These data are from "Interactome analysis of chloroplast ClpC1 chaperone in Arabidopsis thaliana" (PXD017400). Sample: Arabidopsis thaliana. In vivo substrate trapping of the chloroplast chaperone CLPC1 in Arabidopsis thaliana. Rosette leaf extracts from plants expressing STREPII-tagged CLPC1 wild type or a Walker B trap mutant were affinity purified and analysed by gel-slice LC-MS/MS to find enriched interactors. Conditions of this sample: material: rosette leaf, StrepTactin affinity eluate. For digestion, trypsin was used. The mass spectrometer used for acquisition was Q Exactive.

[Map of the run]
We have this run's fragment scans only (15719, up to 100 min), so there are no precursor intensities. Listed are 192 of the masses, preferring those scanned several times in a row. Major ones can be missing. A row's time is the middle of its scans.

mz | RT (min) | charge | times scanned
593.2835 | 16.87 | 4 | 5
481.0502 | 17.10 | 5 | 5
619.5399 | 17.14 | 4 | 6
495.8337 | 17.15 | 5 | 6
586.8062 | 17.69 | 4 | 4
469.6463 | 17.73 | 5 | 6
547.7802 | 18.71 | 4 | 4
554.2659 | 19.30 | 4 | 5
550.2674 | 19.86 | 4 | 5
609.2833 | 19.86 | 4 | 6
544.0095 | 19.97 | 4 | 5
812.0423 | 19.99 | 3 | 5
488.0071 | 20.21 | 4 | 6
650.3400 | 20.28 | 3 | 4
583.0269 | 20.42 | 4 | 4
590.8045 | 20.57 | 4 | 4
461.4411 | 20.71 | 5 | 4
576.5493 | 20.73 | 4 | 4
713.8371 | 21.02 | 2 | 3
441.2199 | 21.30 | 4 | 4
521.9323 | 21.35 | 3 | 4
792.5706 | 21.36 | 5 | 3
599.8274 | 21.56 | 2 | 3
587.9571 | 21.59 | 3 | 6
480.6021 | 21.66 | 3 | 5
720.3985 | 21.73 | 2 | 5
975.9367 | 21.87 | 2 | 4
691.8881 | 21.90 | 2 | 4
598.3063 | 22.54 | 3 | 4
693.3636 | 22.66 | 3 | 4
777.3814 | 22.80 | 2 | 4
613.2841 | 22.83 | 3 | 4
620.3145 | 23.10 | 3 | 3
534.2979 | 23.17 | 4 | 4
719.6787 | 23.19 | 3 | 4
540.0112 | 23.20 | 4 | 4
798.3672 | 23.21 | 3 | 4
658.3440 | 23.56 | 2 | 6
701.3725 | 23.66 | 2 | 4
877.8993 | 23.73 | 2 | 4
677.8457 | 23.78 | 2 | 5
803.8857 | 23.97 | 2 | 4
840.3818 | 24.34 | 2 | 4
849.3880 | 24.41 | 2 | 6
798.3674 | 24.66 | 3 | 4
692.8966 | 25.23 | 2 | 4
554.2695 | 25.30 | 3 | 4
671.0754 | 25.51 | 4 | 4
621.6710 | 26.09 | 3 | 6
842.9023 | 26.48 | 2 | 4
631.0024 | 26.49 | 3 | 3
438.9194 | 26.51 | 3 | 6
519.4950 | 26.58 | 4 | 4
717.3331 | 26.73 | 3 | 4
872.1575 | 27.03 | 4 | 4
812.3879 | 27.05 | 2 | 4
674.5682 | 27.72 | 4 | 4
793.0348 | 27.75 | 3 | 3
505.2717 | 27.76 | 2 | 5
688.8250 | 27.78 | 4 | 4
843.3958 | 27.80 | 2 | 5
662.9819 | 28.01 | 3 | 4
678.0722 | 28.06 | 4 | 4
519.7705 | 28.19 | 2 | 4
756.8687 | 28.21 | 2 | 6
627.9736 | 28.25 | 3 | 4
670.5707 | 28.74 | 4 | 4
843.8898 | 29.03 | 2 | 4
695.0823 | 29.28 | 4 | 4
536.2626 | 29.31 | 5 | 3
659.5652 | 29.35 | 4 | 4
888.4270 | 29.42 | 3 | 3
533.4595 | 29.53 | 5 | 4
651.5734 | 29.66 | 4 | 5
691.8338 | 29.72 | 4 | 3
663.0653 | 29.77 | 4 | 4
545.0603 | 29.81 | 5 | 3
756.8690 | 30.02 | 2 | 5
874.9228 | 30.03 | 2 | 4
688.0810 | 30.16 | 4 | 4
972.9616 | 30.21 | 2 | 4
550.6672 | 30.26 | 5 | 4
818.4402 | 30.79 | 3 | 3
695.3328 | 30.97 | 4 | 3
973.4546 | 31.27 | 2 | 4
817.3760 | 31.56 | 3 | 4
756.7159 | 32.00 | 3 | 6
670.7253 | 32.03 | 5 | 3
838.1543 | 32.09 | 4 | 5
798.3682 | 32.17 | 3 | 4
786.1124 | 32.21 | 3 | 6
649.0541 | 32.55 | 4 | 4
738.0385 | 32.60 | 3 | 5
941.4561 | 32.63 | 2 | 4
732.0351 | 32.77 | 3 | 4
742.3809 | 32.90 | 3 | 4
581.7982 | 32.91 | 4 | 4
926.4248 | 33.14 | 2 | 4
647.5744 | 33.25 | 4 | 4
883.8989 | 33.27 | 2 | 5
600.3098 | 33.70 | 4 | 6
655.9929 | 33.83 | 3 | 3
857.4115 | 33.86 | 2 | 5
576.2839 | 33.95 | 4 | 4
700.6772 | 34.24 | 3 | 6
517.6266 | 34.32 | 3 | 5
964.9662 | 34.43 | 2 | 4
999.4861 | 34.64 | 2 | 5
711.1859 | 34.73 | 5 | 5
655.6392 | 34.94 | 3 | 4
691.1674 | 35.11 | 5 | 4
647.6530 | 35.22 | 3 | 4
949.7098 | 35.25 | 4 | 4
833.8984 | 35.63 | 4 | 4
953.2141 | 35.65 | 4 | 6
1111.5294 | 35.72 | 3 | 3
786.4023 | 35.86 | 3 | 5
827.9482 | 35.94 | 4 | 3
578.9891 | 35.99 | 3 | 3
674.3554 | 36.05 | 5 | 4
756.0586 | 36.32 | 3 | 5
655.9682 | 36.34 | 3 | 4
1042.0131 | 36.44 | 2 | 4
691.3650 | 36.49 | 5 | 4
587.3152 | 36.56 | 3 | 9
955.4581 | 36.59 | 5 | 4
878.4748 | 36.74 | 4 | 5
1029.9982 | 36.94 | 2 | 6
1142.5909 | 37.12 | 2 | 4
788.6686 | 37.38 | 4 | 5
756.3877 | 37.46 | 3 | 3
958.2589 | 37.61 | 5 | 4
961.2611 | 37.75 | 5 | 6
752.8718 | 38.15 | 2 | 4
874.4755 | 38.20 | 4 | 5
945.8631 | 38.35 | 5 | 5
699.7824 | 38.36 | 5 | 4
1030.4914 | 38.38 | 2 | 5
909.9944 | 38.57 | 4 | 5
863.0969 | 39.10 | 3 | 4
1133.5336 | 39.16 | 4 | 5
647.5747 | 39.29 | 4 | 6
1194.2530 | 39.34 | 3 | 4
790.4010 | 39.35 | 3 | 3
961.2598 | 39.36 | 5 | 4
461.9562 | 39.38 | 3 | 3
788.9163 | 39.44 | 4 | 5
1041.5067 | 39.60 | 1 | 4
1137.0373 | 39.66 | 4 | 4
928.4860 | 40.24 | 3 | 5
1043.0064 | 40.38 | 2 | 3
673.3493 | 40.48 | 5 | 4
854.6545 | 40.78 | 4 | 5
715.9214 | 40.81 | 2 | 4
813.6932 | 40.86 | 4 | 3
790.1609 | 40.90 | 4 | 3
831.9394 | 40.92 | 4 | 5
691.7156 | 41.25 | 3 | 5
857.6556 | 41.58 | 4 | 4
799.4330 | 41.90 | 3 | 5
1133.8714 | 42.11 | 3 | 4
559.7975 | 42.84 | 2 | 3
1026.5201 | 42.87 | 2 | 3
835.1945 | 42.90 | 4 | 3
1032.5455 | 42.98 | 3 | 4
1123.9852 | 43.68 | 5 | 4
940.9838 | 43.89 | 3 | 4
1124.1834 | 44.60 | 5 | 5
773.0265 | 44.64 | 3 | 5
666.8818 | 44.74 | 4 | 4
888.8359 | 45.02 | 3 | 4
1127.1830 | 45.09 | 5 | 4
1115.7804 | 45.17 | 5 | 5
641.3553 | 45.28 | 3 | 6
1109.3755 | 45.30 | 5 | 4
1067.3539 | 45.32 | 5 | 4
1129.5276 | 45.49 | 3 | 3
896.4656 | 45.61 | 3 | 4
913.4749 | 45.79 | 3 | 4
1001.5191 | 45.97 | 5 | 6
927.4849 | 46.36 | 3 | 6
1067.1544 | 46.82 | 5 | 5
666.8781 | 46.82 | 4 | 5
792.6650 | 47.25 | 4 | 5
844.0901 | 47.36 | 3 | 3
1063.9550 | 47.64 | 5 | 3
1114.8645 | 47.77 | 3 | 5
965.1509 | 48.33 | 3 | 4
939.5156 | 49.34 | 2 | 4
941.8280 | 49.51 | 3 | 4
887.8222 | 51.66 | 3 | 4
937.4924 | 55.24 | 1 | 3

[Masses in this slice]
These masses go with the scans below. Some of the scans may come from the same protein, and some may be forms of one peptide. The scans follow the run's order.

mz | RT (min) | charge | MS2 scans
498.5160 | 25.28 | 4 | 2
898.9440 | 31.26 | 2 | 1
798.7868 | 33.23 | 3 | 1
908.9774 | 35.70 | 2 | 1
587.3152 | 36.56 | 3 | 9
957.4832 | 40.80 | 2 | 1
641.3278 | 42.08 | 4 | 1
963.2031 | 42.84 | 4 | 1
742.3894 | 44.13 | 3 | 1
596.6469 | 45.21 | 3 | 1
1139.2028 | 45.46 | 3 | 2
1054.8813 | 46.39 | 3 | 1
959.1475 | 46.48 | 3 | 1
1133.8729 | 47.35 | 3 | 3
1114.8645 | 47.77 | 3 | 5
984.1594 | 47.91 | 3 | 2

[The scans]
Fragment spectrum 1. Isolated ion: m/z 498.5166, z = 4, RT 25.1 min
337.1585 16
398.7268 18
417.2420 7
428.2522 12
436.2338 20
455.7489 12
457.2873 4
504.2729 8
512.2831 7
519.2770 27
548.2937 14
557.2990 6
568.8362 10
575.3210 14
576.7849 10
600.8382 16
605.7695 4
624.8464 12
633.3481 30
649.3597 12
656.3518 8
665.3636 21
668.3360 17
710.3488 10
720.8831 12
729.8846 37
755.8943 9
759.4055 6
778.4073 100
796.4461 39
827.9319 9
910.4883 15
Peak assignments: y3 at 417.2420 | y9^2 at 600.8382 | y10^2 at 665.3636 | y11^2 at 729.8846 | y12^2 at 778.4073 | y12^3 at 519.2770 | y13^2 at 827.9319 | b3 at 337.1585 | b4 at 436.2338 | y10-18^2 at 656.3518 | y11-18^2 at 720.8831 | LEK[+57.0215] internal at 428.2522
Top hit: HAQVPEEARELEK[+57.0215]ELR 20% / HAQVPEEARE[+57.0215]LEKELR 10% / HAQVPEEARELE[+57.0215]KELR 5% / something unlisted 65%
Too few site-determining ions to place the modification firmly.
Source protein: Chaperone protein ClpC1, chloroplastic (CLPC1, Q9FI56), if the peptide is right

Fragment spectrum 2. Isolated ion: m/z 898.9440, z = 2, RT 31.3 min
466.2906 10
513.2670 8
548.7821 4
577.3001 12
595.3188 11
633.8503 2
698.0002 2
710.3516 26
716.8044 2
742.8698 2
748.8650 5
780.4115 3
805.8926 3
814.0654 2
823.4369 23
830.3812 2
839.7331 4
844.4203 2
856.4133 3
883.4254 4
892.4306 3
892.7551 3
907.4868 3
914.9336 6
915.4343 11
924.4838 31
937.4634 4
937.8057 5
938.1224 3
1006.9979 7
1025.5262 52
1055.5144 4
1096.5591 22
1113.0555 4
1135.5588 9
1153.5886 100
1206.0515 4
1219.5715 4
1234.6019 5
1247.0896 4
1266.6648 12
Peak assignments: y4 at 595.3188 | y5 at 710.3516 | y6 at 823.4369 | y7 at 924.4838 | y8 at 1025.5262 | y8^2 at 513.2670 | y9 at 1096.5591 | y9^2 at 548.7821 | y10 at 1153.5886 | y10^2 at 577.3001 | y11 at 1266.6648 | y11^2 at 633.8503 | y10-18 at 1135.5588
Top hit: ELQC[+57.0215]IGATTLDEYRK 45% / ELQC[+57.0215]IGATTIDEYRK 45%
I/L variants: identical fragment masses.
Source protein: Chaperone protein ClpC1, chloroplastic (CLPC1, Q9FI56) (or a close relative)

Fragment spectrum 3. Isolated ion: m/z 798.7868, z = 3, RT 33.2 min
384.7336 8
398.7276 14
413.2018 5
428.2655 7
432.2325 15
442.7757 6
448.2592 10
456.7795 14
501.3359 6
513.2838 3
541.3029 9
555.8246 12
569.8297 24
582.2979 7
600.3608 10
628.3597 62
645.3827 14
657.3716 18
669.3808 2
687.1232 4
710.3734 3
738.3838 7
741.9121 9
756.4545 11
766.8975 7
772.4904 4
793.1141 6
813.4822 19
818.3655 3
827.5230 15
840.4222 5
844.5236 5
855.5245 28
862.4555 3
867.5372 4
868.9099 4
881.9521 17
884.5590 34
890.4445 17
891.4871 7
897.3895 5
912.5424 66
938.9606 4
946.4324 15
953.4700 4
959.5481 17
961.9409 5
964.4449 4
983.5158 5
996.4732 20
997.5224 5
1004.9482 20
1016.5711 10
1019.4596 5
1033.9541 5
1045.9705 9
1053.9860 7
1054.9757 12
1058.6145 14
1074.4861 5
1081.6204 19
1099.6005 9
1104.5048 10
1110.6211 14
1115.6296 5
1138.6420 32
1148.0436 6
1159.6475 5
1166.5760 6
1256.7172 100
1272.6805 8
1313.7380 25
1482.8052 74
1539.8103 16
Peak assignments: y4 at 501.3359 | y7 at 844.5236 | y8 at 959.5481 | y9 at 1058.6145 | y10 at 1159.6475 | y11 at 1256.7172 | y13 at 1482.8052 | y13^2 at 741.9121 | b3 at 432.2325 | b5 at 628.3597 | b6 at 813.4822 | b7 at 912.5424 | b7^2 at 456.7795 | b9 at 1138.6420 | b9^2 at 569.8297 | y19-18^2 at 1110.6211 | b6-17^2 at 398.7276 | b7-17^2 at 448.2592 | b15-18^2 at 881.9521 | b19-18^2 at 1115.6296 | a5 at 600.3608 | parent-17^3 at 793.1141 | PTVD internal at 413.2018
Top hit: RFQPVK[+57.0215]VPEPTVDETIQILK 70% / something unlisted 30%
Source protein: Chaperone protein ClpC1, chloroplastic (CLPC1, Q9FI56), if the peptide is right

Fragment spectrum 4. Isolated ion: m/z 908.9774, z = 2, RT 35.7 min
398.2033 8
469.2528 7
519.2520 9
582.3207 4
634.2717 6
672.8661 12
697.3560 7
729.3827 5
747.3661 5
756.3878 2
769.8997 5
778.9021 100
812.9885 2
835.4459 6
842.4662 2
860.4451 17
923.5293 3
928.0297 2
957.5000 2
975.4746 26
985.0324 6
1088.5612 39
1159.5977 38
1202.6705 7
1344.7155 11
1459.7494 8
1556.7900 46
Peak assignments: y5 at 519.2520 | y6 at 634.2717 | y7 at 747.3661 | y8 at 860.4451 | y9 at 975.4746 | y10 at 1088.5612 | y11 at 1159.5977 | y12 at 1344.7155 | y12^2 at 672.8661 | y13 at 1459.7494 | y14 at 1556.7900 | y14^2 at 778.9021 | y15^2 at 835.4459 | b6 at 729.3827 | b7 at 842.4662 | b8 at 957.5000 | b14-17^2 at 769.8997 | PDK[+57.0215] internal at 398.2033 | PDK[+57.0215]AID internal at 697.3560
Top hit: FLPDK[+57.0215]AIDLIDEAGSR 75% / something unlisted 25%
Source protein: Chaperone protein ClpC1, chloroplastic (CLPC1, Q9FI56) (or a close relative), if the peptide is right

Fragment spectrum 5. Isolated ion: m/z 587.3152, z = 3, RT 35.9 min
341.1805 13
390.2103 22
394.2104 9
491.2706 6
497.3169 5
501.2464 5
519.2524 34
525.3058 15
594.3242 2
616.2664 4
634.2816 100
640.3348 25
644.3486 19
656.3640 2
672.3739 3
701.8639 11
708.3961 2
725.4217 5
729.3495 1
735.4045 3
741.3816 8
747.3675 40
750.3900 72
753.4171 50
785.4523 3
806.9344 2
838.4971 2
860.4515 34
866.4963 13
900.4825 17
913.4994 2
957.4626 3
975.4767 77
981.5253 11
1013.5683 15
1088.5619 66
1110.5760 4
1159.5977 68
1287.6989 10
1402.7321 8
Peak assignments: y4 at 390.2103 | y5 at 519.2524 | y6 at 634.2816 | y7 at 747.3675 | y8 at 860.4515 | y9 at 975.4767 | y10 at 1088.5619 | y11 at 1159.5977 | y12 at 1287.6989 | y12^2 at 644.3486 | y13 at 1402.7321 | y13^2 at 701.8639 | y14^2 at 750.3900 | y15^2 at 806.9344 | b6 at 672.3739 | b7 at 785.4523 | b8 at 900.4825 | b9 at 1013.5683 | y5-18 at 501.2464 | y6-18 at 616.2664 | y7-18 at 729.3495 | y9-18 at 957.4626 | b14-17^2 at 741.3816 | PDK internal at 341.1805 | PDKAI internal at 525.3058 | PDKAID internal at 640.3348
Top hit: FLPDKAIDLIDEAGSR 99%
Source protein: Chaperone protein ClpC1, chloroplastic (CLPC1, Q9FI56) (or a close relative)

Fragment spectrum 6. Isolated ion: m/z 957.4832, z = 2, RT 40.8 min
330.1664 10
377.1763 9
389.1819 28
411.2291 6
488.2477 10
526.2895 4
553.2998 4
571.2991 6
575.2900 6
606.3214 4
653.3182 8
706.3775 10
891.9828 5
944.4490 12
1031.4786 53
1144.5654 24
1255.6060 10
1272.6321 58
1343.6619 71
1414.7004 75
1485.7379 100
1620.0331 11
Peak assignments: y3 at 377.1763 | y7 at 944.4490 | y8 at 1031.4786 | y9 at 1144.5654 | y10 at 1272.6321 | y11 at 1343.6619 | y12 at 1414.7004 | y13 at 1485.7379 | b3 at 330.1664 | y10-17 at 1255.6060 | b4-18 at 411.2291 | b6-18 at 553.2998
Top hit: ESLVAAAQLSYQYISDR 99%
Source protein: Chaperone protein ClpC1, chloroplastic (CLPC1, Q9FI56)

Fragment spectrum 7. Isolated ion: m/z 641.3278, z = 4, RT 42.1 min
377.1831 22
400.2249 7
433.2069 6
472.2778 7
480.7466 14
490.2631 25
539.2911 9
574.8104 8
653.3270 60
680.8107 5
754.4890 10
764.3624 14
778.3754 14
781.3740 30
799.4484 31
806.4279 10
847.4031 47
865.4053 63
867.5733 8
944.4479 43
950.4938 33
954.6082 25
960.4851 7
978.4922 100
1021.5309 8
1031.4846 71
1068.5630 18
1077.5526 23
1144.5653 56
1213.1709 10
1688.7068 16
Against scan 6, this peptide measures about 648.33 Da heavier. Recurring here: scan 6's y3, y7, y8 and y9. Moved by the same mass: scan 6's b3 to 978.4922 (b8 here).
Peak assignments: y3 at 377.1831 | y4 at 490.2631 | y5 at 653.3270 | y7 at 944.4479 | y8 at 1031.4846 | y9 at 1144.5653 | b6 at 778.3754 | b7 at 865.4053 | b7^2 at 433.2069 | b8 at 978.4922 | b9 at 1077.5526 | b9^2 at 539.2911 | y6-17 at 764.3624 | b7-18 at 847.4031 | b8-18 at 960.4851 | b8-18^2 at 480.7466 | a8 at 950.4938
Top hit: LRYTDESLVAAAQLSYQYISDR 99%
Source protein: Chaperone protein ClpC1, chloroplastic (CLPC1, Q9FI56)

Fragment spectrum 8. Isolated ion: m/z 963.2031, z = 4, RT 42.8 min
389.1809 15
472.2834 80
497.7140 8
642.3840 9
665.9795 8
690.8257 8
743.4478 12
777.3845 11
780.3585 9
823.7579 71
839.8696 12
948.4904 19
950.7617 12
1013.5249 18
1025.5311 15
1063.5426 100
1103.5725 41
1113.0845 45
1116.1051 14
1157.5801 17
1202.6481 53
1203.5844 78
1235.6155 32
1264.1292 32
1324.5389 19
Peak assignments: y4 at 472.2834 | y6 at 642.3840 | y7 at 743.4478 | y10 at 1103.5725 | y11 at 1202.6481 | y17^2 at 948.4904 | y19^2 at 1063.5426 | y20^2 at 1113.0845 | y22^3 at 823.7579 | b12 at 1324.5389
Top hit: EM[+15.9949]SKAESETGEEGPM[+15.9949]VTESDIQHIVSSWTGIPVEK 90%
Source protein: Chaperone protein ClpC1, chloroplastic (CLPC1, Q9FI56)

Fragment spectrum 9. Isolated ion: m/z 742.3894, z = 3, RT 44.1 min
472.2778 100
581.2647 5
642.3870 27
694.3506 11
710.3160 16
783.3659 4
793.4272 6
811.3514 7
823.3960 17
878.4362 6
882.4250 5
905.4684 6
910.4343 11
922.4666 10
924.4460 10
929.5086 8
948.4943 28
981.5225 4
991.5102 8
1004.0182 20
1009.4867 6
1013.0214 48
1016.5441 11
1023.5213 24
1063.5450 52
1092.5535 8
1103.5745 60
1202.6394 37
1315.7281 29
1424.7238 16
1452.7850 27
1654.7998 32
Compared with scan 8, this peptide measures about 1624.64 Da lighter. Recurring here: scan 8's y4, y6, y10, y11, y17^2 and y19^2.
Peak assignments: y4 at 472.2778 | y6 at 642.3870 | y8 at 929.5086 | y9 at 1016.5441 | y10 at 1103.5745 | y11 at 1202.6394 | y12 at 1315.7281 | y13 at 1452.7850 | y17^2 at 948.4943 | y18^2 at 1013.0214 | y19^2 at 1063.5450 | b8 at 910.4343 | b9 at 1023.5213 | y18-18^2 at 1004.0182
Top hit: VTESDIQHIVSSWTGIPVEK 99%
Source protein: Chaperone protein ClpC1, chloroplastic (CLPC1, Q9FI56)

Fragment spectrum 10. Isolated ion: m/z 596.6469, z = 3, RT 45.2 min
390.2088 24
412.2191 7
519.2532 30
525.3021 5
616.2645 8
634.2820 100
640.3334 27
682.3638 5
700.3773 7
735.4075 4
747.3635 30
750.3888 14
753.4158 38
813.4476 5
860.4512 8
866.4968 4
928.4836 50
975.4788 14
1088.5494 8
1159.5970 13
Relative to scan 5, the neutral mass is about 28.00 Da heavier. The peaks in common include scan 5's y5, y6, y7, y8, y9, y10, y11 and y14^2. Moved by the same mass: scan 5's b6 to 700.3773, b7 to 813.4476, b8 to 928.4836.
Peak assignments: y4 at 390.2088 | y5 at 519.2532 | y6 at 634.2820 | y7 at 747.3635 | y8 at 860.4512 | y9 at 975.4788 | y10 at 1088.5494 | y11 at 1159.5970 | y14^2 at 750.3888 | b6 at 700.3773 | b7 at 813.4476 | b8 at 928.4836 | y6-18 at 616.2645 | b6-18 at 682.3638 | PDKA internal at 412.2191 | PDKAI internal at 525.3021 | PDKAID internal at 640.3334
Top hit: [+27.9949]-FLPDKAIDLIDEAGSR 85% / something unlisted 15%
Source protein: Chaperone protein ClpC1, chloroplastic (CLPC1, Q9FI56) (or a close relative)

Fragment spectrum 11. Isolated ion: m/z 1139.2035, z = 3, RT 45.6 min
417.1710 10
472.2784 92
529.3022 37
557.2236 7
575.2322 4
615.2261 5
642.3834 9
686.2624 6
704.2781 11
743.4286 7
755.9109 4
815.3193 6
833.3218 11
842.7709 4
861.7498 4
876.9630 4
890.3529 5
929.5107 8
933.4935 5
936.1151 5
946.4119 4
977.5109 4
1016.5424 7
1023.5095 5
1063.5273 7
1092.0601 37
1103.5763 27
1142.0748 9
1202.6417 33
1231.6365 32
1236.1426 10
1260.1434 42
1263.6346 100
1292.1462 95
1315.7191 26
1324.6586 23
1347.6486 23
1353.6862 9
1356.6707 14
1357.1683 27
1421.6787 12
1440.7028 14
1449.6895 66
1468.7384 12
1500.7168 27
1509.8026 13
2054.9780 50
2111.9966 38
Compared with scan 8, this peptide measures about 434.19 Da lighter. The peaks in common include that scan's y4, y6, y10 and y11. Moved by the same mass: that scan's b12 to 890.3529 (b9 here).
Peak assignments: y4 at 472.2784 | y6 at 642.3834 | y7 at 743.4286 | y8 at 929.5107 | y9 at 1016.5424 | y10 at 1103.5763 | y11 at 1202.6417 | y12 at 1315.7191 | y13 at 1509.8026 | y16^2 at 933.4935 | y19^2 at 1092.0601 | y22^2 at 1263.6346 | y23^2 at 1292.1462 | y24^2 at 1356.6707 | y26^2 at 1449.6895 | b6 at 575.2322 | b7 at 704.2781 | b8 at 833.3218 | b9 at 890.3529 | y22-64^2 at 1231.6365 | y23-64^2 at 1260.1434 | y24-64^2 at 1324.6586 | y24-18^2 at 1347.6486 | y26-18^2 at 1440.7028 | b6-18 at 557.2236 | b7-18 at 686.2624 | b8-18 at 815.3193 | y24^2 iso1 at 1357.1683
Top hit: AESETGEEGPM[+15.9949]VTESDIQH[+57.0215]IVSSWTGIPVEK 85% / something unlisted 15%
Source protein: Chaperone protein ClpC1, chloroplastic (CLPC1, Q9FI56)

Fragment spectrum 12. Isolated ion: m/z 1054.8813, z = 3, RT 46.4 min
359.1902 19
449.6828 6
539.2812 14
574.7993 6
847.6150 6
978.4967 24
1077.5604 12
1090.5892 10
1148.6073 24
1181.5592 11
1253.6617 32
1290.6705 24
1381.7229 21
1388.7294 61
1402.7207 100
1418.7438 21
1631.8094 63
Compared with scan 7, the neutral mass is about 600.34 Da heavier. Shared peaks include scan 7's b8, b9 and b9^2. Shifted by that mass: scan 7's y4 to 1090.5892 (y9 here), y5 to 1253.6617 (y10 here), y8 to 1631.8094 (y13 here).
Peak assignments: y3 at 359.1902 | y9 at 1090.5892 | y10 at 1253.6617 | y11 at 1381.7229 | y13 at 1631.8094 | b8 at 978.4967 | b9 at 1077.5604 | b9^2 at 539.2812 | b10 at 1148.6073 | b10^2 at 574.7993 | b12 at 1290.6705 | b13 at 1418.7438 | b24^2 at 1402.7207
Top hit: LRYTDESLVAAAQLSYQYISDRFLPDK 90%
Source protein: Chaperone protein ClpC1, chloroplastic (CLPC1, Q9FI56)

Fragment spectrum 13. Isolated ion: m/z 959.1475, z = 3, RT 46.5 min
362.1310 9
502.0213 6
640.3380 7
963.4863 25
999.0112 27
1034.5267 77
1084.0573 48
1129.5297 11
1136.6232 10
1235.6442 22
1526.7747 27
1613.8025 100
Peak assignments: y10 at 1235.6442 | y12 at 1526.7747 | y13 at 1613.8025 | y16^2 at 963.4863 | y17^2 at 999.0112 | y18^2 at 1034.5267 | y19^2 at 1084.0573 | b3-18 at 362.1310
Top hit: YTDESLVAAAQLSYQYISD[-18.0106]RFLPDK 15% / YTDESLVAAAQLSYQYISDRFLPD[-18.0106]K 15% / something unlisted 70%
Too few site-determining ions to place the modification firmly.
Source protein: Chaperone protein ClpC1, chloroplastic (CLPC1, Q9FI56), if the peptide is right

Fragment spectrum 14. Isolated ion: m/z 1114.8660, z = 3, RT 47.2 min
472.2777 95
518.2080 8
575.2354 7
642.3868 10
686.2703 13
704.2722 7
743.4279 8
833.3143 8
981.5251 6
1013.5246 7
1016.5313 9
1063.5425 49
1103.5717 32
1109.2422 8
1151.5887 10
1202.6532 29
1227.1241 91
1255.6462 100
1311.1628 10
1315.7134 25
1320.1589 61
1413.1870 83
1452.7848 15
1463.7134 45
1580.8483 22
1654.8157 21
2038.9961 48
Compared with scan 11, this peptide measures about 73.01 Da lighter. The peaks in common include that scan's b8, y4, y6, y7, y9, y10, y11 and y12. Shifted by that mass, divided by the ion's charge: that scan's y22^2 to 1227.1241, y23^2 to 1255.6462, y24^2 to 1320.1589, y26^2 to 1413.1870.
Peak assignments: y4 at 472.2777 | y6 at 642.3868 | y7 at 743.4279 | y9 at 1016.5313 | y10 at 1103.5717 | y11 at 1202.6532 | y12 at 1315.7134 | y13 at 1452.7848 | y14 at 1580.8483 | y19^2 at 1063.5425 | y22^2 at 1227.1241 | y23^2 at 1255.6462 | y24^2 at 1320.1589 | y26^2 at 1413.1870 | y27^2 at 1463.7134 | b5 at 518.2080 | b6 at 575.2354 | b7 at 704.2722 | b8 at 833.3143 | y24-18^2 at 1311.1628 | b7-18 at 686.2703
Top hit: AESETGEEGPMVTESDIQHIVSSWTGIPVEK 99%
Source protein: Chaperone protein ClpC1, chloroplastic (CLPC1, Q9FI56)

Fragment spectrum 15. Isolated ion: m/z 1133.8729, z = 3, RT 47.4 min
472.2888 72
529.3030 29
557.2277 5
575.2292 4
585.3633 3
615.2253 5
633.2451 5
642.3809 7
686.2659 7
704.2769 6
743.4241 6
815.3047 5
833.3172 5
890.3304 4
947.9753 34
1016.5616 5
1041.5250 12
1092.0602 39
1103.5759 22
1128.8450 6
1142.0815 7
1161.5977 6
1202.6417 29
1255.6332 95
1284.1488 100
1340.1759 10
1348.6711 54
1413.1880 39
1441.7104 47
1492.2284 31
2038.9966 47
Peak assignments: y5 at 585.3633 | y6 at 642.3809 | y7 at 743.4241 | y10 at 1103.5759 | y11 at 1202.6417 | y18^2 at 1041.5250 | y19^2 at 1092.0602 | y22^2 at 1255.6332 | y23^2 at 1284.1488 | y24^2 at 1348.6711 | y25^2 at 1413.1880 | y26^2 at 1441.7104 | y27^2 at 1492.2284 | b6 at 575.2292 | b7 at 704.2769 | b8 at 833.3172 | b9 at 890.3304 | y24-17^2 at 1340.1759 | b6-18 at 557.2277 | b7-18 at 686.2659 | b8-18 at 815.3047
Top hit: AESETGEEGPMVTESDIQH[+57.0215]IVSSWTGIPVEK 15% / AESETGEEGPMVTE[+57.0215]SDIQHIVSSWTGIPVEK 10% / AESETGEEGPMVTESD[+57.0215]IQHIVSSWTGIPVEK 10% / something unlisted 65%
Too few site-determining ions to place the modification firmly.
Source protein: Chaperone protein ClpC1, chloroplastic (CLPC1, Q9FI56), if the peptide is right

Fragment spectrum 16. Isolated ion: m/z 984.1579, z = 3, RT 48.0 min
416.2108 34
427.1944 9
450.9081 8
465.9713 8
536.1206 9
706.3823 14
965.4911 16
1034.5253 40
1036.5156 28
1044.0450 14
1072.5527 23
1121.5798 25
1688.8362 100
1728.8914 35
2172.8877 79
Peak assignments: y3 at 416.2108 | y8 at 1034.5253 | y13 at 1688.8362 | y15^2 at 965.4911 | y17^2 at 1036.5156 | y19^2 at 1121.5798
Top hit: YTDESLVAAAQLSYQYISDRFLPD[+57.0215]K 25% / YTDESLVAAAQLSYQYISDRFLPDK[+57.0215] 10% / something unlisted 65%
Too few site-determining ions to place the modification firmly.
Source protein: Chaperone protein ClpC1, chloroplastic (CLPC1, Q9FI56), if the peptide is right

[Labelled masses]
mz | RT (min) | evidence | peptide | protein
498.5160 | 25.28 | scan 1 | HAQVPEEARELEK[+57.0215]ELR (only a guess) | CLPC1, if the peptide is right
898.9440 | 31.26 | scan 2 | ELQC[+57.0215]IGATTLDEYRK (I or L uncertain) | CLPC1 (or a close relative)
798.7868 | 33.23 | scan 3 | RFQPVK[+57.0215]VPEPTVDETIQILK (uncertain) | CLPC1, if the peptide is right
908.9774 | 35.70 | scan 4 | FLPDK[+57.0215]AIDLIDEAGSR (uncertain) | CLPC1 (or a close relative), if the peptide is right
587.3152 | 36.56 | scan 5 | FLPDKAIDLIDEAGSR | CLPC1 (or a close relative)
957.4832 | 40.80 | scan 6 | ESLVAAAQLSYQYISDR | CLPC1
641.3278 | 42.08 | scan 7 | LRYTDESLVAAAQLSYQYISDR | CLPC1
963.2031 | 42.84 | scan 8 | EM[+15.9949]SKAESETGEEGPM[+15.9949]VTESDIQHIVSSWTGIPVEK | CLPC1
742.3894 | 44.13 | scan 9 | VTESDIQHIVSSWTGIPVEK | CLPC1
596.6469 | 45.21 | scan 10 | [+27.9949]-FLPDKAIDLIDEAGSR | CLPC1 (or a close relative)
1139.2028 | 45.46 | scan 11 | AESETGEEGPM[+15.9949]VTESDIQH[+57.0215]IVSSWTGIPVEK | CLPC1
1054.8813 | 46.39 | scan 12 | LRYTDESLVAAAQLSYQYISDRFLPDK | CLPC1
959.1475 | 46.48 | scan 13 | YTDESLVAAAQLSYQYISD[-18.0106]RFLPDK (only a guess) | CLPC1, if the peptide is right
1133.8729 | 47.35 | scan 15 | AESETGEEGPMVTESDIQH[+57.0215]IVSSWTGIPVEK (only a guess) | CLPC1, if the peptide is right
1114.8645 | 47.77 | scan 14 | AESETGEEGPMVTESDIQHIVSSWTGIPVEK | CLPC1
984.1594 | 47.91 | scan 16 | YTDESLVAAAQLSYQYISDRFLPD[+57.0215]K (only a guess) | CLPC1, if the peptide is right

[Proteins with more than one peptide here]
- Scans 2, 5, 6, 7, 8, 9, 10, 11, 12 and 14: 8 peptides of Chaperone protein ClpC1, chloroplastic (CLPC1, Q9FI56). These scans cover residues 402-416, 458-495 and 556-590 of its 929 residues. 2 of the peptides could also come from a close relative. Scans 1, 3, 4, 13, 15 and 16 may belong here too.